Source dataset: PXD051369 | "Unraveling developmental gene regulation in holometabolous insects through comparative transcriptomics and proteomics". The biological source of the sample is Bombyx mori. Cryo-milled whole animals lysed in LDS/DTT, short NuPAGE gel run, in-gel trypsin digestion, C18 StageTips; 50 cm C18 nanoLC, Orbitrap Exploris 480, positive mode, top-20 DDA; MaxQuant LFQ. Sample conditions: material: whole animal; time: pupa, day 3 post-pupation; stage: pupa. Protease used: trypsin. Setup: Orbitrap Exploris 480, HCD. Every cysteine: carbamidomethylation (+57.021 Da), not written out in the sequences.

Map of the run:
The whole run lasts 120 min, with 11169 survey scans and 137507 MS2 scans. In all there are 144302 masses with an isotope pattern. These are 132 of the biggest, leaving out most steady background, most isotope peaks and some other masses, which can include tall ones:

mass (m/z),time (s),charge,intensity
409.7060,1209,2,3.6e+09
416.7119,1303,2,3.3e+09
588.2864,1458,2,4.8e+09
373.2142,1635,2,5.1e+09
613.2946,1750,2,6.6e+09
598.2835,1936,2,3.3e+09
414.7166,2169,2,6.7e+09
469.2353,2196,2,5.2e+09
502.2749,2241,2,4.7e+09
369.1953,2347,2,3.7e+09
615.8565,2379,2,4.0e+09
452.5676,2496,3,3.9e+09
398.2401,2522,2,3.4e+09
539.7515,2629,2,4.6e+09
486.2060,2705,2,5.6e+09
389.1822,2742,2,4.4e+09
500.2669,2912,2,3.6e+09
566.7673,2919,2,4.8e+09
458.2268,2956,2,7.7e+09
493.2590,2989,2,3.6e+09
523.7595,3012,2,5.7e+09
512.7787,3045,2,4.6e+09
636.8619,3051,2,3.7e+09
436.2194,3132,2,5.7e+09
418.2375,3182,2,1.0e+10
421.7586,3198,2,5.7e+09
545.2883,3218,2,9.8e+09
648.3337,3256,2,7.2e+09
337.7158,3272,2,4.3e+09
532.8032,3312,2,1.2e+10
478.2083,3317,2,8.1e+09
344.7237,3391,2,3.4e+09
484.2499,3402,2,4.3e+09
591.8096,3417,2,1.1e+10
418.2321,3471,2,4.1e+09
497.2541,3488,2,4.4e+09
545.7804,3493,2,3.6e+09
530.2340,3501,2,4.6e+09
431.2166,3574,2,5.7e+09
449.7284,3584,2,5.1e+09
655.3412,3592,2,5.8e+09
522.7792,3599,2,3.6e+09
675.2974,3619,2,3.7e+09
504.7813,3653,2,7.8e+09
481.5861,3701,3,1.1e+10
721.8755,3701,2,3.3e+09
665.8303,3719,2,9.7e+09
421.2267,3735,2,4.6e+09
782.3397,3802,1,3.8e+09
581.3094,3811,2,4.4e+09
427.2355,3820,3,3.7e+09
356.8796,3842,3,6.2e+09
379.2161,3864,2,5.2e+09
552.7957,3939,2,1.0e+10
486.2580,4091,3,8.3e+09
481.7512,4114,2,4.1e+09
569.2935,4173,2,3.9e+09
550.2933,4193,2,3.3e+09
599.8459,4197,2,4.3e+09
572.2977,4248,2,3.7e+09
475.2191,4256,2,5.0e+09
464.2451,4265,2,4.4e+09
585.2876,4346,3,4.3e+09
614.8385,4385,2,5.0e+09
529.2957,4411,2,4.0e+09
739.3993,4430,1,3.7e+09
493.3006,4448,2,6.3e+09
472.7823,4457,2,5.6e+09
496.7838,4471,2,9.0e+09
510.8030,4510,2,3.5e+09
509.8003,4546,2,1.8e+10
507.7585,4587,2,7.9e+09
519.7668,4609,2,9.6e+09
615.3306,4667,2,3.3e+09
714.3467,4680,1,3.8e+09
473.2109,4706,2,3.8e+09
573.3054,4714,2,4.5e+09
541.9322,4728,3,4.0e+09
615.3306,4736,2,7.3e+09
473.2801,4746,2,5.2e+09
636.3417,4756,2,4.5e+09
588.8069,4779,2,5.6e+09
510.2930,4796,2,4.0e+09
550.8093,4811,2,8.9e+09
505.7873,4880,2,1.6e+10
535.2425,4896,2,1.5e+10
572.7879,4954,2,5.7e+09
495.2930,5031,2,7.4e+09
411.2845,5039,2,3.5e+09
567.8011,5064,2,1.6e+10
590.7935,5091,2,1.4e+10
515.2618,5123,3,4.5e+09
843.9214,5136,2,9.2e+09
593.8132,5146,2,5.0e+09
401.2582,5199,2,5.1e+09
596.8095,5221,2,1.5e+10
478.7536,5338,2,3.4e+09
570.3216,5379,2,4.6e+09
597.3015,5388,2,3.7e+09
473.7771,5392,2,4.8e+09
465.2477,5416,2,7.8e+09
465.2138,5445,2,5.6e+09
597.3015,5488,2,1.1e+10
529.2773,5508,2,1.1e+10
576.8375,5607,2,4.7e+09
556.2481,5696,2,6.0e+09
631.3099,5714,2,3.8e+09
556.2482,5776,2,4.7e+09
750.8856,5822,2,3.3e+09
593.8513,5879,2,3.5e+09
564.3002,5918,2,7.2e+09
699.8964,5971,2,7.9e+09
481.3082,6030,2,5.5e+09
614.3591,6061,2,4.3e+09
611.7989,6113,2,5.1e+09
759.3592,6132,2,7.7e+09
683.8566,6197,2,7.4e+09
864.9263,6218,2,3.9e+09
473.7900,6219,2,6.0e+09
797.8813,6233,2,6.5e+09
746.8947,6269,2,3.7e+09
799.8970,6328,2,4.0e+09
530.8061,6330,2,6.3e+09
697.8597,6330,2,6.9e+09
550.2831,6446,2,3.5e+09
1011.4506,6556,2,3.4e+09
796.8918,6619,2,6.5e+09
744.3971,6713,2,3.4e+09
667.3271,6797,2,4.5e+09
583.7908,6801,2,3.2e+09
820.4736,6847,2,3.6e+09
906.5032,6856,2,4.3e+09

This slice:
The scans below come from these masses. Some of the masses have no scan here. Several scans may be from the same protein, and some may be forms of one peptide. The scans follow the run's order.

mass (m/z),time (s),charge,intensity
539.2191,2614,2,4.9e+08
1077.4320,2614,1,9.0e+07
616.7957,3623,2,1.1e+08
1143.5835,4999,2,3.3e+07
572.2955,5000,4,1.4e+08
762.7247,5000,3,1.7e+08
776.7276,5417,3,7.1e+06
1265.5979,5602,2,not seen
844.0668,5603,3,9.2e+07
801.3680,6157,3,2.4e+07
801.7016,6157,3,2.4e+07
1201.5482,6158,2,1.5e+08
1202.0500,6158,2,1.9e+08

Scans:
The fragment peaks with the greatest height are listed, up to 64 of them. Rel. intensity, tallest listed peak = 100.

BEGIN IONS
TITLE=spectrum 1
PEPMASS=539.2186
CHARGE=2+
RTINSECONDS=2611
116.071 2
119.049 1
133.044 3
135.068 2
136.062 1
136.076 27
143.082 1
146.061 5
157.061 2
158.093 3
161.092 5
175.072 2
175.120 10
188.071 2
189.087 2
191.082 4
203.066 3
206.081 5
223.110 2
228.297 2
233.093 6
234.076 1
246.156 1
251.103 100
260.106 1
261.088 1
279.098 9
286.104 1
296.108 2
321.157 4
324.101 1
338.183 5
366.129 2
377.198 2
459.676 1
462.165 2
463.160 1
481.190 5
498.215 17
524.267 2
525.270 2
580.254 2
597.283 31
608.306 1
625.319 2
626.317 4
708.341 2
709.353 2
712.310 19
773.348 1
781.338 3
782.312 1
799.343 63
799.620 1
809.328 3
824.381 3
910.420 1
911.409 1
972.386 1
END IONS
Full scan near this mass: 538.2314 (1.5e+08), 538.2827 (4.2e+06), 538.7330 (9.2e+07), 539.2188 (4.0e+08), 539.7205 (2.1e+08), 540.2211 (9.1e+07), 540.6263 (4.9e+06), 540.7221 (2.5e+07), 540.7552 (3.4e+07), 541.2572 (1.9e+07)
Potential peptides:
1. DYSDVCYR, high
Fragment assignments: 175.120 y(1) +R, 338.183 y(2) +Y, 498.215 y(3) +C, 597.283 y(4) +V, 712.310 y(5) +D, 799.343 y(6) +S, 279.098 b(2) +DY, 366.129 b(3) +S, 158.093 y(1)-17, 321.157 y(2)-17, 481.190 y(3)-17, 580.254 y(4)-17, 781.338 y(6)-18, 782.312 y(6)-17, 261.088 b(2)-18, 251.103 a(2), 175.072 int. SD-28, 203.066 int. SD, 260.106 int. VC, 296.108 int. CY-28, 324.101 int. CY, 462.165 int. SDVC, 133.044 imm C(cam), 136.076 imm Y

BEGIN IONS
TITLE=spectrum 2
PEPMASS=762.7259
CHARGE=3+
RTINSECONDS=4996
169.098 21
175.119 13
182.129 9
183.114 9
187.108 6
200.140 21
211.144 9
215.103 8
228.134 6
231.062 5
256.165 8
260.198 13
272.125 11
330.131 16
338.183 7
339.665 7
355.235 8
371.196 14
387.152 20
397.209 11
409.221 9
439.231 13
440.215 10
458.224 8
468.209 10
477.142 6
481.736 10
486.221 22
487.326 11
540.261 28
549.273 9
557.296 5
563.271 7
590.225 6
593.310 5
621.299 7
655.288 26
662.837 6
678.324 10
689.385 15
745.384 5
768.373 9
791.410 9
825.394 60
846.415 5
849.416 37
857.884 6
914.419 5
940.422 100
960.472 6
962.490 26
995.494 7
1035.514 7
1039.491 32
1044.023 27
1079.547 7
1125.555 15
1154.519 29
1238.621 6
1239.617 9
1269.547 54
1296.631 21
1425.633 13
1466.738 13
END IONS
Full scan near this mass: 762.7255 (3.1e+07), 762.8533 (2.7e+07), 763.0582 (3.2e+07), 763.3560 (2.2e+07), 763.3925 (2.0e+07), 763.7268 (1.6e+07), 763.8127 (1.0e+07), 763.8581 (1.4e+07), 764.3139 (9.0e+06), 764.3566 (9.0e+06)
Potential peptides:
1. KAPALDSHGIGNYLCSDNLLK, high
Fragment assignments: 260.198 y(2) +LK, 487.326 y(4) +NL, 689.385 y(6) +SD, 849.416 y(7) +C, 1125.555 y(9) +YL, 1239.617 y(10) +N, 1296.631 y(11) +G, 1466.738 y(13) +GI, 995.494 y(18)^2+, 1044.023 y(19)^2+ +P, 1079.547 y(20)^2+ +A, 200.140 b(2) +KA, 439.231 b(9)^2+, 662.837 b(13)^2+, 1035.514 y(19)-17^2+, 182.129 b(2)-18, 183.114 b(2)-17, 228.134 int. GIG, 397.209 int. PALD, 477.142 int. CSDN, 621.299 int. PALDSH
Further peaks fit a co-eluting peptide: VGVDDVDGIDMAYR, 2+, precursor 762.86. Ions: 175.119 y(1), 256.165 b(3), 338.183 y(2), 371.196 b(4), 409.221 y(3), 486.221 b(5), 540.261 y(4), 655.288 y(5), 768.373 y(6), 825.394 y(7), 940.422 y(8), 1039.491 y(9), 1154.519 y(10), 1269.547 y(11), 1425.633 y(13)

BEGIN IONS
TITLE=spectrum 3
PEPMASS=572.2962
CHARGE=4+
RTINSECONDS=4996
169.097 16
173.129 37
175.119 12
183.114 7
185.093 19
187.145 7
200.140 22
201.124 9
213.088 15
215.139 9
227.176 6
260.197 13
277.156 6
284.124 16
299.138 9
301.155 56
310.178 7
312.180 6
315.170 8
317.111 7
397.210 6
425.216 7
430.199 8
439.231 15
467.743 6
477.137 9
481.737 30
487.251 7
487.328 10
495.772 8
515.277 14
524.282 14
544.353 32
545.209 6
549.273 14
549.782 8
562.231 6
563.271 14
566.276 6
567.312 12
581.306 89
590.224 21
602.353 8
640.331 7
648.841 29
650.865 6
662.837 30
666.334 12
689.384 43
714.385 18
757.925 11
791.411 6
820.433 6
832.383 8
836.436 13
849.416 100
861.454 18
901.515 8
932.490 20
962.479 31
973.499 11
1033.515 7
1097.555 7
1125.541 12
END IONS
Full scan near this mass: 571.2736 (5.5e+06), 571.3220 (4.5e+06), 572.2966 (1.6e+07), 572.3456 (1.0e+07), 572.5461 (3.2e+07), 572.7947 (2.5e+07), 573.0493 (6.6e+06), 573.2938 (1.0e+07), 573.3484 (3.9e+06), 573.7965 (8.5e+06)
The same neutral mass as scan 2, at another charge and at about the same time. Shared peaks include that scan's b(2), b(9)^2+, b(13)^2+, y(2), y(4), y(6) and y(7).
Potential peptides:
1. KAPALDSHGIGNYLCSDNLLK, high
Fragment assignments: 260.197 y(2) +LK, 187.145 y(3)^2+ +L, 487.328 y(4) +N, 602.353 y(5) +D, 689.384 y(6) +S, 849.416 y(7) +C, 425.216 y(7)^2+, 200.140 b(2) +KA, 820.433 b(8), 439.231 b(9)^2+ +G, 495.772 b(10)^2+ +I, 524.282 b(11)^2+ +G, 581.306 b(12)^2+ +N, 662.837 b(13)^2+ +Y, 832.383 y(7)-17, 183.114 b(2)-17, 515.277 b(11)-18^2+, 169.097 int. AP, 227.176 int. LL, 277.156 int. YL, 317.111 int. SDN, 397.210 int. PALD
Further peaks fit a co-eluting peptide: DPAFYQLYK, 2+, precursor 572.79. Ions: 213.088 b(2), 284.124 b(3), 310.178 y(2), 714.385 y(5), 861.454 y(6), 932.490 y(7)

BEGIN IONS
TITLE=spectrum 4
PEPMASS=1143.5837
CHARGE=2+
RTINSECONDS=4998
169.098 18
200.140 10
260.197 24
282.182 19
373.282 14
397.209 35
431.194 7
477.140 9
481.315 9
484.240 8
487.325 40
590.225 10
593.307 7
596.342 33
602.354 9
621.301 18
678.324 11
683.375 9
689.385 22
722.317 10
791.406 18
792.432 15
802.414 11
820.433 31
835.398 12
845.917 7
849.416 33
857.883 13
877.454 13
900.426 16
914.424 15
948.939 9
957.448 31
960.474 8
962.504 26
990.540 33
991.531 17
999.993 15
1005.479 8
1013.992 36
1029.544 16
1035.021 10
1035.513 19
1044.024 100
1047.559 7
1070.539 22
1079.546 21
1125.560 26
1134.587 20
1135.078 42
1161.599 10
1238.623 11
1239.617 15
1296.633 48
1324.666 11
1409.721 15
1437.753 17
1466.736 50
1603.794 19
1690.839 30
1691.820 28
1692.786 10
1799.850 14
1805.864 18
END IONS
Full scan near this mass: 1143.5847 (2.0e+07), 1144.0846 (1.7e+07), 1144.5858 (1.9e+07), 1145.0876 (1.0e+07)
The same neutral mass as scan 3, in a different charge state and at about the same time. The peaks in common include scan 3's b(2), b(8), y(2), y(4), y(5), y(6) and y(7).
Potential peptides:
1. KAPALDSHGIGNYLCSDNLLK, high
Fragment assignments: 260.197 y(2) +LK, 373.282 y(3) +L, 487.325 y(4) +N, 602.354 y(5) +D, 689.385 y(6) +S, 849.416 y(7) +C, 962.504 y(8) +L, 1125.560 y(9) +Y, 1239.617 y(10) +N, 1296.633 y(11) +G, 1409.721 y(12) +I, 1466.736 y(13) +G, 1603.794 y(14) +H, 1690.839 y(15) +S, 845.917 y(15)^2+, 1805.864 y(16) +D, 1044.024 y(19)^2+ +PAL, 1079.546 y(20)^2+ +A, 200.140 b(2) +KA, 481.315 b(5) +PAL, 596.342 b(6) +D, 683.375 b(7) +S, 820.433 b(8) +H, 877.454 b(9) +G, 990.540 b(10) +I, 1047.559 b(11) +G, 1161.599 b(12) +N, 1324.666 b(13) +Y, 1437.753 b(14) +L, 1799.850 b(17) +CSD, 900.426 b(17)^2+, 957.448 b(18)^2+ +N, 1013.992 b(19)^2+ +L, 1070.539 b(20)^2+ +L, 1035.021 y(19)-18^2+, 1035.513 y(19)-17^2+, 1029.544 b(11)-18, 948.939 b(18)-17^2+, 1005.479 b(19)-17^2+, 1134.587 precursor-18^2+, 1135.078 precursor-17^2+, 169.098 int. AP, 282.182 int. PAL, 397.209 int. PALD, 477.140 int. CSDN, 484.240 int. PALDS, 621.301 int. PALDSH

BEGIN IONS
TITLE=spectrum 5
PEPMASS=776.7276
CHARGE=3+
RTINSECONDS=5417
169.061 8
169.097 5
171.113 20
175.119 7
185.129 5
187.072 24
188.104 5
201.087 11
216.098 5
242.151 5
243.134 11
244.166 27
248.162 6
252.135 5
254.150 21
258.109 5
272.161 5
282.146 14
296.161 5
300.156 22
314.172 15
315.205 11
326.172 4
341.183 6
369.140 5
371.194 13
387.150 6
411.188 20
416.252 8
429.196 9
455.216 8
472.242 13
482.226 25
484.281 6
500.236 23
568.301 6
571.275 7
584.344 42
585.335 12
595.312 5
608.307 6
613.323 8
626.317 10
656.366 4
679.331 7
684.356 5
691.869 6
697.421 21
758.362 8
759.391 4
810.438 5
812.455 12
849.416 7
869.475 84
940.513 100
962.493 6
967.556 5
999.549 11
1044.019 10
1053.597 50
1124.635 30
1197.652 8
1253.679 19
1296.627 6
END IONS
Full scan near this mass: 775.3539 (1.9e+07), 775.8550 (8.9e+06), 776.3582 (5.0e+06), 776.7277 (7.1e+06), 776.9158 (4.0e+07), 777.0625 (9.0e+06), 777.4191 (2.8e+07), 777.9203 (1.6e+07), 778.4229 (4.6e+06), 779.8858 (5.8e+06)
Potential peptides:
1. (ac)-KAPALDSHGIGNYLCSDNLLK, low
Fragment assignments: 244.166 y(4)^2+, 849.416 y(7) +CSD, 962.493 y(8) +L, 1296.627 y(11) +GNY, 1044.019 y(19)^2+, 171.113 b(1) +(ac)-K, 242.151 b(2) +A, 584.344 y(5)-18

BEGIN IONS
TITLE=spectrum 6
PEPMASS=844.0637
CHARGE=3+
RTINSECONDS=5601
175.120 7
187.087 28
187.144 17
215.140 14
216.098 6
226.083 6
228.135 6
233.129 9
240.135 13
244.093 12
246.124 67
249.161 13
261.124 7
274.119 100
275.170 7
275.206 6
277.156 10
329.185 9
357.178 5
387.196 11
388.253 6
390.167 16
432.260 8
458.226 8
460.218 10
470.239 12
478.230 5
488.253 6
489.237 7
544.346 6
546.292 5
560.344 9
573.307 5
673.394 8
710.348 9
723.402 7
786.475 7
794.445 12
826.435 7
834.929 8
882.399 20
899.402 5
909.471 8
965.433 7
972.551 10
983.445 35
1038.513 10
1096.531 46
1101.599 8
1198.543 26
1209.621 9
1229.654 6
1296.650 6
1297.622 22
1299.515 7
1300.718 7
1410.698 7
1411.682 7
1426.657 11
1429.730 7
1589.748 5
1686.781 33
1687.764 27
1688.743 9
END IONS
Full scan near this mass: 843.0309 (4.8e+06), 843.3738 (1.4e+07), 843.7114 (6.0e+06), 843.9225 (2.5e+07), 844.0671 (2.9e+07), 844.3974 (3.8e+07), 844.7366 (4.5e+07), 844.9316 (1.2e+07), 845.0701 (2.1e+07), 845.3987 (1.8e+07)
Potential peptides:
1. SWITINEPYEVCEDAYGDIKK, high
Fragment assignments: 275.206 y(2) +KK, 560.344 y(5) +GDI, 723.402 y(6) +Y, 794.445 y(7) +A, 909.471 y(8) +D, 1038.513 y(9) +E, 1198.543 y(10) +C, 1297.622 y(11) +V, 1426.657 y(12) +E, 1686.781 y(14) +PY, 965.433 y(16)^2+ +NE, 274.119 b(2) +SW, 488.253 b(4) +IT, 899.402 y(15)-18^2+, 470.239 b(4)-18, 246.124 a(2), 187.144 int. IT-28, 215.140 int. IT, 216.098 int. NE-28, 226.083 int. NE-18, 228.135 int. IN, 233.129 int. PY-28, 244.093 int. NE, 261.124 int. PY, 329.185 int. TIN, 357.178 int. INE, 390.167 int. EPY, 458.226 int. TINE, 489.237 int. PYEV
Further peaks fit a co-eluting peptide: LYNSILTGDYDSAVR, 2+, precursor 843.92. Ions: 175.120 y(1), 277.156 b(2), 432.260 y(4), 478.230 b(4), 710.348 y(6), 882.399 y(8), 983.445 y(9), 1096.531 y(10), 1209.621 y(11), 1296.650 y(12), 1410.698 y(13)

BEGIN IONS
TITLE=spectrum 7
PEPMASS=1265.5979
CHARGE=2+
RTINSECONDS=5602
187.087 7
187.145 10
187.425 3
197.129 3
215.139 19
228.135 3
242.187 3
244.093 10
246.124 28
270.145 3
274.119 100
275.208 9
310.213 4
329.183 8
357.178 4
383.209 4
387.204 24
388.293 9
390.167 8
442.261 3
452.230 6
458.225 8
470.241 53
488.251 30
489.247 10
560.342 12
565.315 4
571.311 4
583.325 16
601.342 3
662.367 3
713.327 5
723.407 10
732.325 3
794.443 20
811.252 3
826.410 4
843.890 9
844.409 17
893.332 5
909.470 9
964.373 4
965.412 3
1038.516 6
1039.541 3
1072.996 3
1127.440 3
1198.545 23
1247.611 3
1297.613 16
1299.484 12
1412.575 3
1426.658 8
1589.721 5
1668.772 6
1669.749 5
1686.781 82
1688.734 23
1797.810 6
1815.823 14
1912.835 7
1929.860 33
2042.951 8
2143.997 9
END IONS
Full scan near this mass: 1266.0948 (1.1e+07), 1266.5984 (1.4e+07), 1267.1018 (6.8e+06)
Same neutral mass as scan 6, in a different charge state and at about the same time. Recurring here: scan 6's y(6), y(7), y(8), y(9), y(10), y(11), y(12) and y(14).
Potential peptides:
1. SWITINEPYEVCEDAYGDIKK, high
Fragment assignments: 275.208 y(2) +KK, 388.293 y(3) +I, 560.342 y(5) +GD, 723.407 y(6) +Y, 794.443 y(7) +A, 909.470 y(8) +D, 1038.516 y(9) +E, 1198.545 y(10) +C, 1297.613 y(11) +V, 1426.658 y(12) +E, 1589.721 y(13) +Y, 1686.781 y(14) +P, 843.890 y(14)^2+, 1815.823 y(15) +E, 1929.860 y(16) +N, 2042.951 y(17) +I, 2143.997 y(18) +T, 274.119 b(2) +SW, 387.204 b(3) +I, 488.251 b(4) +T, 601.342 b(5) +I, 1668.772 y(14)-18, 1669.749 y(14)-17, 1797.810 y(15)-18, 1912.835 y(16)-17, 470.241 b(4)-18, 583.325 b(5)-18, 826.410 b(7)-18, 246.124 a(2), 187.145 int. IT-28, 197.129 int. IT-18, 215.139 int. IT, 228.135 int. IN, 242.187 int. IK, 244.093 int. NE, 329.183 int. TIN, 357.178 int. INE, 390.167 int. EPY, 458.225 int. TINE

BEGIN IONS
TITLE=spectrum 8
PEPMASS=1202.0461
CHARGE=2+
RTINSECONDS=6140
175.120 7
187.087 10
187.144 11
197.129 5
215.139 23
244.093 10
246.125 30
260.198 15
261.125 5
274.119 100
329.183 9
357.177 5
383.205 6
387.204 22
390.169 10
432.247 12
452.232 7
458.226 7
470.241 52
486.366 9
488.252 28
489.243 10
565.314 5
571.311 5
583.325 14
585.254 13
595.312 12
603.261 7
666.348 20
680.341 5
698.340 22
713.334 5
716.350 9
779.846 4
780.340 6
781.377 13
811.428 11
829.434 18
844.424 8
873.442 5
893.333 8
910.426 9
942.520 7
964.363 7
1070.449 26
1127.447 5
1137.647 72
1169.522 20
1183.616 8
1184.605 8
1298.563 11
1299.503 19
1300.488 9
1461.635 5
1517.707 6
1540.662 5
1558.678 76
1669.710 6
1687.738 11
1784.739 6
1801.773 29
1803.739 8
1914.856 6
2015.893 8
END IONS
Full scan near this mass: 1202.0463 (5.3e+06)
Potential peptides:
1. SWITINEPYEVCEDAYGDIK with an M+1 precursor, high
Fragment assignments: 260.198 y(2) +IK, 432.247 y(4) +GD, 595.312 y(5) +Y, 666.348 y(6) +A, 781.377 y(7) +D, 910.426 y(8) +E, 1070.449 y(9) +C, 1169.522 y(10) +V, 1298.563 y(11) +E, 1461.635 y(12) +Y, 1558.678 y(13) +P, 779.846 y(13)^2+, 1687.738 y(14) +E, 1801.773 y(15) +N, 1914.856 y(16) +I, 2015.893 y(17) +T, 274.119 b(2) +SW, 387.204 b(3) +I, 488.252 b(4) +T, 844.424 b(7) +INE, 1540.662 y(13)-18, 1669.710 y(14)-18, 1784.739 y(15)-17, 470.241 b(4)-18, 583.325 b(5)-18, 246.125 a(2), 187.144 int. IT-28, 197.129 int. IT-18, 215.139 int. IT, 244.093 int. NE, 261.125 int. PY, 329.183 int. TIN, 357.177 int. INE, 390.169 int. EPY, 458.226 int. TINE

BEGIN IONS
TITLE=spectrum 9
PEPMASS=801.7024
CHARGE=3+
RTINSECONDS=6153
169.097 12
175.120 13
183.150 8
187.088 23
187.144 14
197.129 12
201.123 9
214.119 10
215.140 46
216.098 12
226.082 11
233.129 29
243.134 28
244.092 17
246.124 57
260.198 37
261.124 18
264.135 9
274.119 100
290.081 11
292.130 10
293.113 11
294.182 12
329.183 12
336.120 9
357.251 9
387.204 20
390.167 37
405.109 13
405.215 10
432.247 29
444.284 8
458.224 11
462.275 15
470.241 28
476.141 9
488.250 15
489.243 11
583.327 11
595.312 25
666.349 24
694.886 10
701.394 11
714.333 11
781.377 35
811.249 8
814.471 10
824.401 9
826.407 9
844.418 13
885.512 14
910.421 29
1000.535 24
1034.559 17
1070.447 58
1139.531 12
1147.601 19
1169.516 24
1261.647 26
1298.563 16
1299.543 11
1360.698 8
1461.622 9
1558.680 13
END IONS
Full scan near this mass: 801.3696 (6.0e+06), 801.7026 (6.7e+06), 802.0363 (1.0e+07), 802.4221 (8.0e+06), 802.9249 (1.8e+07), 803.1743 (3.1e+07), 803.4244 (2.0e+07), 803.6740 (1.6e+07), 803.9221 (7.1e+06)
Potential peptides:
1. SWITINEPYEVCEDAYGDIK with an M+1 precursor, high
Fragment assignments: 260.198 y(2) +IK, 432.247 y(4) +GD, 595.312 y(5) +Y, 666.349 y(6) +A, 781.377 y(7) +D, 910.421 y(8) +E, 1070.447 y(9) +C, 1169.516 y(10) +V, 1298.563 y(11) +E, 1461.622 y(12) +Y, 1558.680 y(13) +P, 274.119 b(2) +SW, 387.204 b(3) +I, 488.250 b(4) +T, 844.418 b(7) +INE, 470.241 b(4)-18, 583.327 b(5)-18, 826.407 b(7)-18, 246.124 a(2), 187.144 int. IT-28, 197.129 int. IT-18, 215.140 int. IT, 216.098 int. NE-28, 226.082 int. NE-18, 233.129 int. PY-28, 244.092 int. NE, 261.124 int. PY, 290.081 int. CE, 292.130 int. AYG, 293.113 int. YE, 329.183 int. TIN, 336.120 int. YGD, 390.167 int. EPY, 405.109 int. CED, 458.224 int. TINE

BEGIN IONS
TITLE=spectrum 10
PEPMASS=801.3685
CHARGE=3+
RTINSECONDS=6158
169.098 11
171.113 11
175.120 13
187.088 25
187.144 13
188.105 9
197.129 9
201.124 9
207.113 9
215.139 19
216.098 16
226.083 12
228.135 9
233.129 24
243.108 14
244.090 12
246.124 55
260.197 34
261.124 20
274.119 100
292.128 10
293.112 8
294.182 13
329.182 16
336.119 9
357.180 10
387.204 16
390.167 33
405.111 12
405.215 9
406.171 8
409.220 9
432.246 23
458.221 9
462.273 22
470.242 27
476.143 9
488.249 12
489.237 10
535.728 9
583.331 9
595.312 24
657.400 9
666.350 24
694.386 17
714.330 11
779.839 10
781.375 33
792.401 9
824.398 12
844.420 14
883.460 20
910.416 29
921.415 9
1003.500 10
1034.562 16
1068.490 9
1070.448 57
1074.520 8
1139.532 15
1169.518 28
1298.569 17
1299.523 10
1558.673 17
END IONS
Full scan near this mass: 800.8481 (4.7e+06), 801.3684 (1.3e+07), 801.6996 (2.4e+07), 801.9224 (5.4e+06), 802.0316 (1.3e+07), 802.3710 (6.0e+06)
Compared with scan 6, the neutral mass is about 128.09 Da lighter. The peaks in common include scan 6's b(2) and b(4). Shifted by that mass: that scan's y(6) to 595.312 (y(5) here), y(7) to 666.350 (y(6) here), y(8) to 781.375 (y(7) here), y(9) to 910.416 (y(8) here), y(10) to 1070.448 (y(9) here).
Potential peptides:
1. SWITINEPYEVCEDAYGDIK, high
Fragment assignments: 260.197 y(2) +IK, 432.246 y(4) +GD, 595.312 y(5) +Y, 666.350 y(6) +A, 781.375 y(7) +D, 910.416 y(8) +E, 1070.448 y(9) +C, 535.728 y(9)^2+, 1169.518 y(10) +V, 1298.569 y(11) +E, 1558.673 y(13) +PY, 779.839 y(13)^2+, 274.119 b(2) +SW, 387.204 b(3) +I, 488.249 b(4) +T, 844.420 b(7) +INE, 470.242 b(4)-18, 583.331 b(5)-18, 246.124 a(2), 187.144 int. IT-28, 197.129 int. IT-18, 215.139 int. IT, 228.135 int. IN, 233.129 int. PY-28, 261.124 int. PY, 292.128 int. AYG, 293.112 int. YE, 329.182 int. TIN, 336.119 int. YGD, 357.180 int. INE, 390.167 int. EPY, 405.111 int. CED, 476.143 int. CEDA, 489.237 int. PYEV

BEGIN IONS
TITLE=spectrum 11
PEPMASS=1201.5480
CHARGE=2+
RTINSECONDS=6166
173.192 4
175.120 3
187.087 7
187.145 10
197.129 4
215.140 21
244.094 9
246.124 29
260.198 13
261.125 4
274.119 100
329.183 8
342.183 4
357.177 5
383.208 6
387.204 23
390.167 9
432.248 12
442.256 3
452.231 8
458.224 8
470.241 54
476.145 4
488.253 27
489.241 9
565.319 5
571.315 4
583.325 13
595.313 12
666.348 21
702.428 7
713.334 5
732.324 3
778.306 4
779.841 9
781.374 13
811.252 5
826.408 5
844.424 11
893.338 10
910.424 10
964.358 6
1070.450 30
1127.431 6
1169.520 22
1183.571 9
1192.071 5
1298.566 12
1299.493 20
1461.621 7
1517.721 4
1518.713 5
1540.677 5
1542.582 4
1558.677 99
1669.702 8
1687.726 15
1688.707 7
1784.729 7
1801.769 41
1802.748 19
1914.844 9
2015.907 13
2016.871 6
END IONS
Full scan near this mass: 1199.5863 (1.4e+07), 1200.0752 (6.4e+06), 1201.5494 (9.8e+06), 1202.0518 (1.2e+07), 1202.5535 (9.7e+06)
The same neutral mass as scan 10, in a different charge state and at about the same time. Shared peaks include that scan's y(6), y(7), y(8), y(9), y(10), y(11), y(13) and y(13)^2+.
Potential peptides:
1. SWITINEPYEVCEDAYGDIK, high
Fragment assignments: 260.198 y(2) +IK, 432.248 y(4) +GD, 595.313 y(5) +Y, 666.348 y(6) +A, 781.374 y(7) +D, 910.424 y(8) +E, 1070.450 y(9) +C, 1169.520 y(10) +V, 1298.566 y(11) +E, 1461.621 y(12) +Y, 1558.677 y(13) +P, 779.841 y(13)^2+, 1687.726 y(14) +E, 1801.769 y(15) +N, 1914.844 y(16) +I, 2015.907 y(17) +T, 274.119 b(2) +SW, 387.204 b(3) +I, 488.253 b(4) +T, 844.424 b(7) +INE, 1540.677 y(13)-18, 1669.702 y(14)-18, 1784.729 y(15)-17, 470.241 b(4)-18, 583.325 b(5)-18, 826.408 b(7)-18, 246.124 a(2), 187.145 int. IT-28, 197.129 int. IT-18, 215.140 int. IT, 244.094 int. NE, 261.125 int. PY, 329.183 int. TIN, 357.177 int. INE, 390.167 int. EPY, 458.224 int. TINE, 476.145 int. CEDA, 778.306 int. PYEVCE

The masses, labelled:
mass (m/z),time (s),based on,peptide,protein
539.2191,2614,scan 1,DYSDVCYR,beta-glucosidase (Q86D78)
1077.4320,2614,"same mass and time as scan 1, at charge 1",DYSDVCYR,beta-glucosidase (Q86D78)
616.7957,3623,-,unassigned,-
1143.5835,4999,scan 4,KAPALDSHGIGNYLCSDNLLK,beta-glucosidase (Q86D78)
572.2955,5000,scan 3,KAPALDSHGIGNYLCSDNLLK,beta-glucosidase (Q86D78)
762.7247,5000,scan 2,KAPALDSHGIGNYLCSDNLLK,beta-glucosidase (Q86D78)
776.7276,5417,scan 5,(ac)-KAPALDSHGIGNYLCSDNLLK (only a guess),"beta-glucosidase (Q86D78), if the peptide is right"
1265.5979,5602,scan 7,SWITINEPYEVCEDAYGDIKK,beta-glucosidase (Q86D78)
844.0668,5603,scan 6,SWITINEPYEVCEDAYGDIKK,beta-glucosidase (Q86D78)
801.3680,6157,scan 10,SWITINEPYEVCEDAYGDIK,beta-glucosidase (Q86D78)
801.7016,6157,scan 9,SWITINEPYEVCEDAYGDIK with an M+1 precursor,beta-glucosidase (Q86D78)
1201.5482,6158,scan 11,SWITINEPYEVCEDAYGDIK,beta-glucosidase (Q86D78)
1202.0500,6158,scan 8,SWITINEPYEVCEDAYGDIK with an M+1 precursor,beta-glucosidase (Q86D78)

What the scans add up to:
- Scans 1, 2, 3, 4, 6, 7, 8, 9, 10 and 11: 4 peptides of beta-glucosidase (692627, Q86D78). These scans cover residues 164-171 and 179-219 of its 491 residues. Scan 5 may belong here too.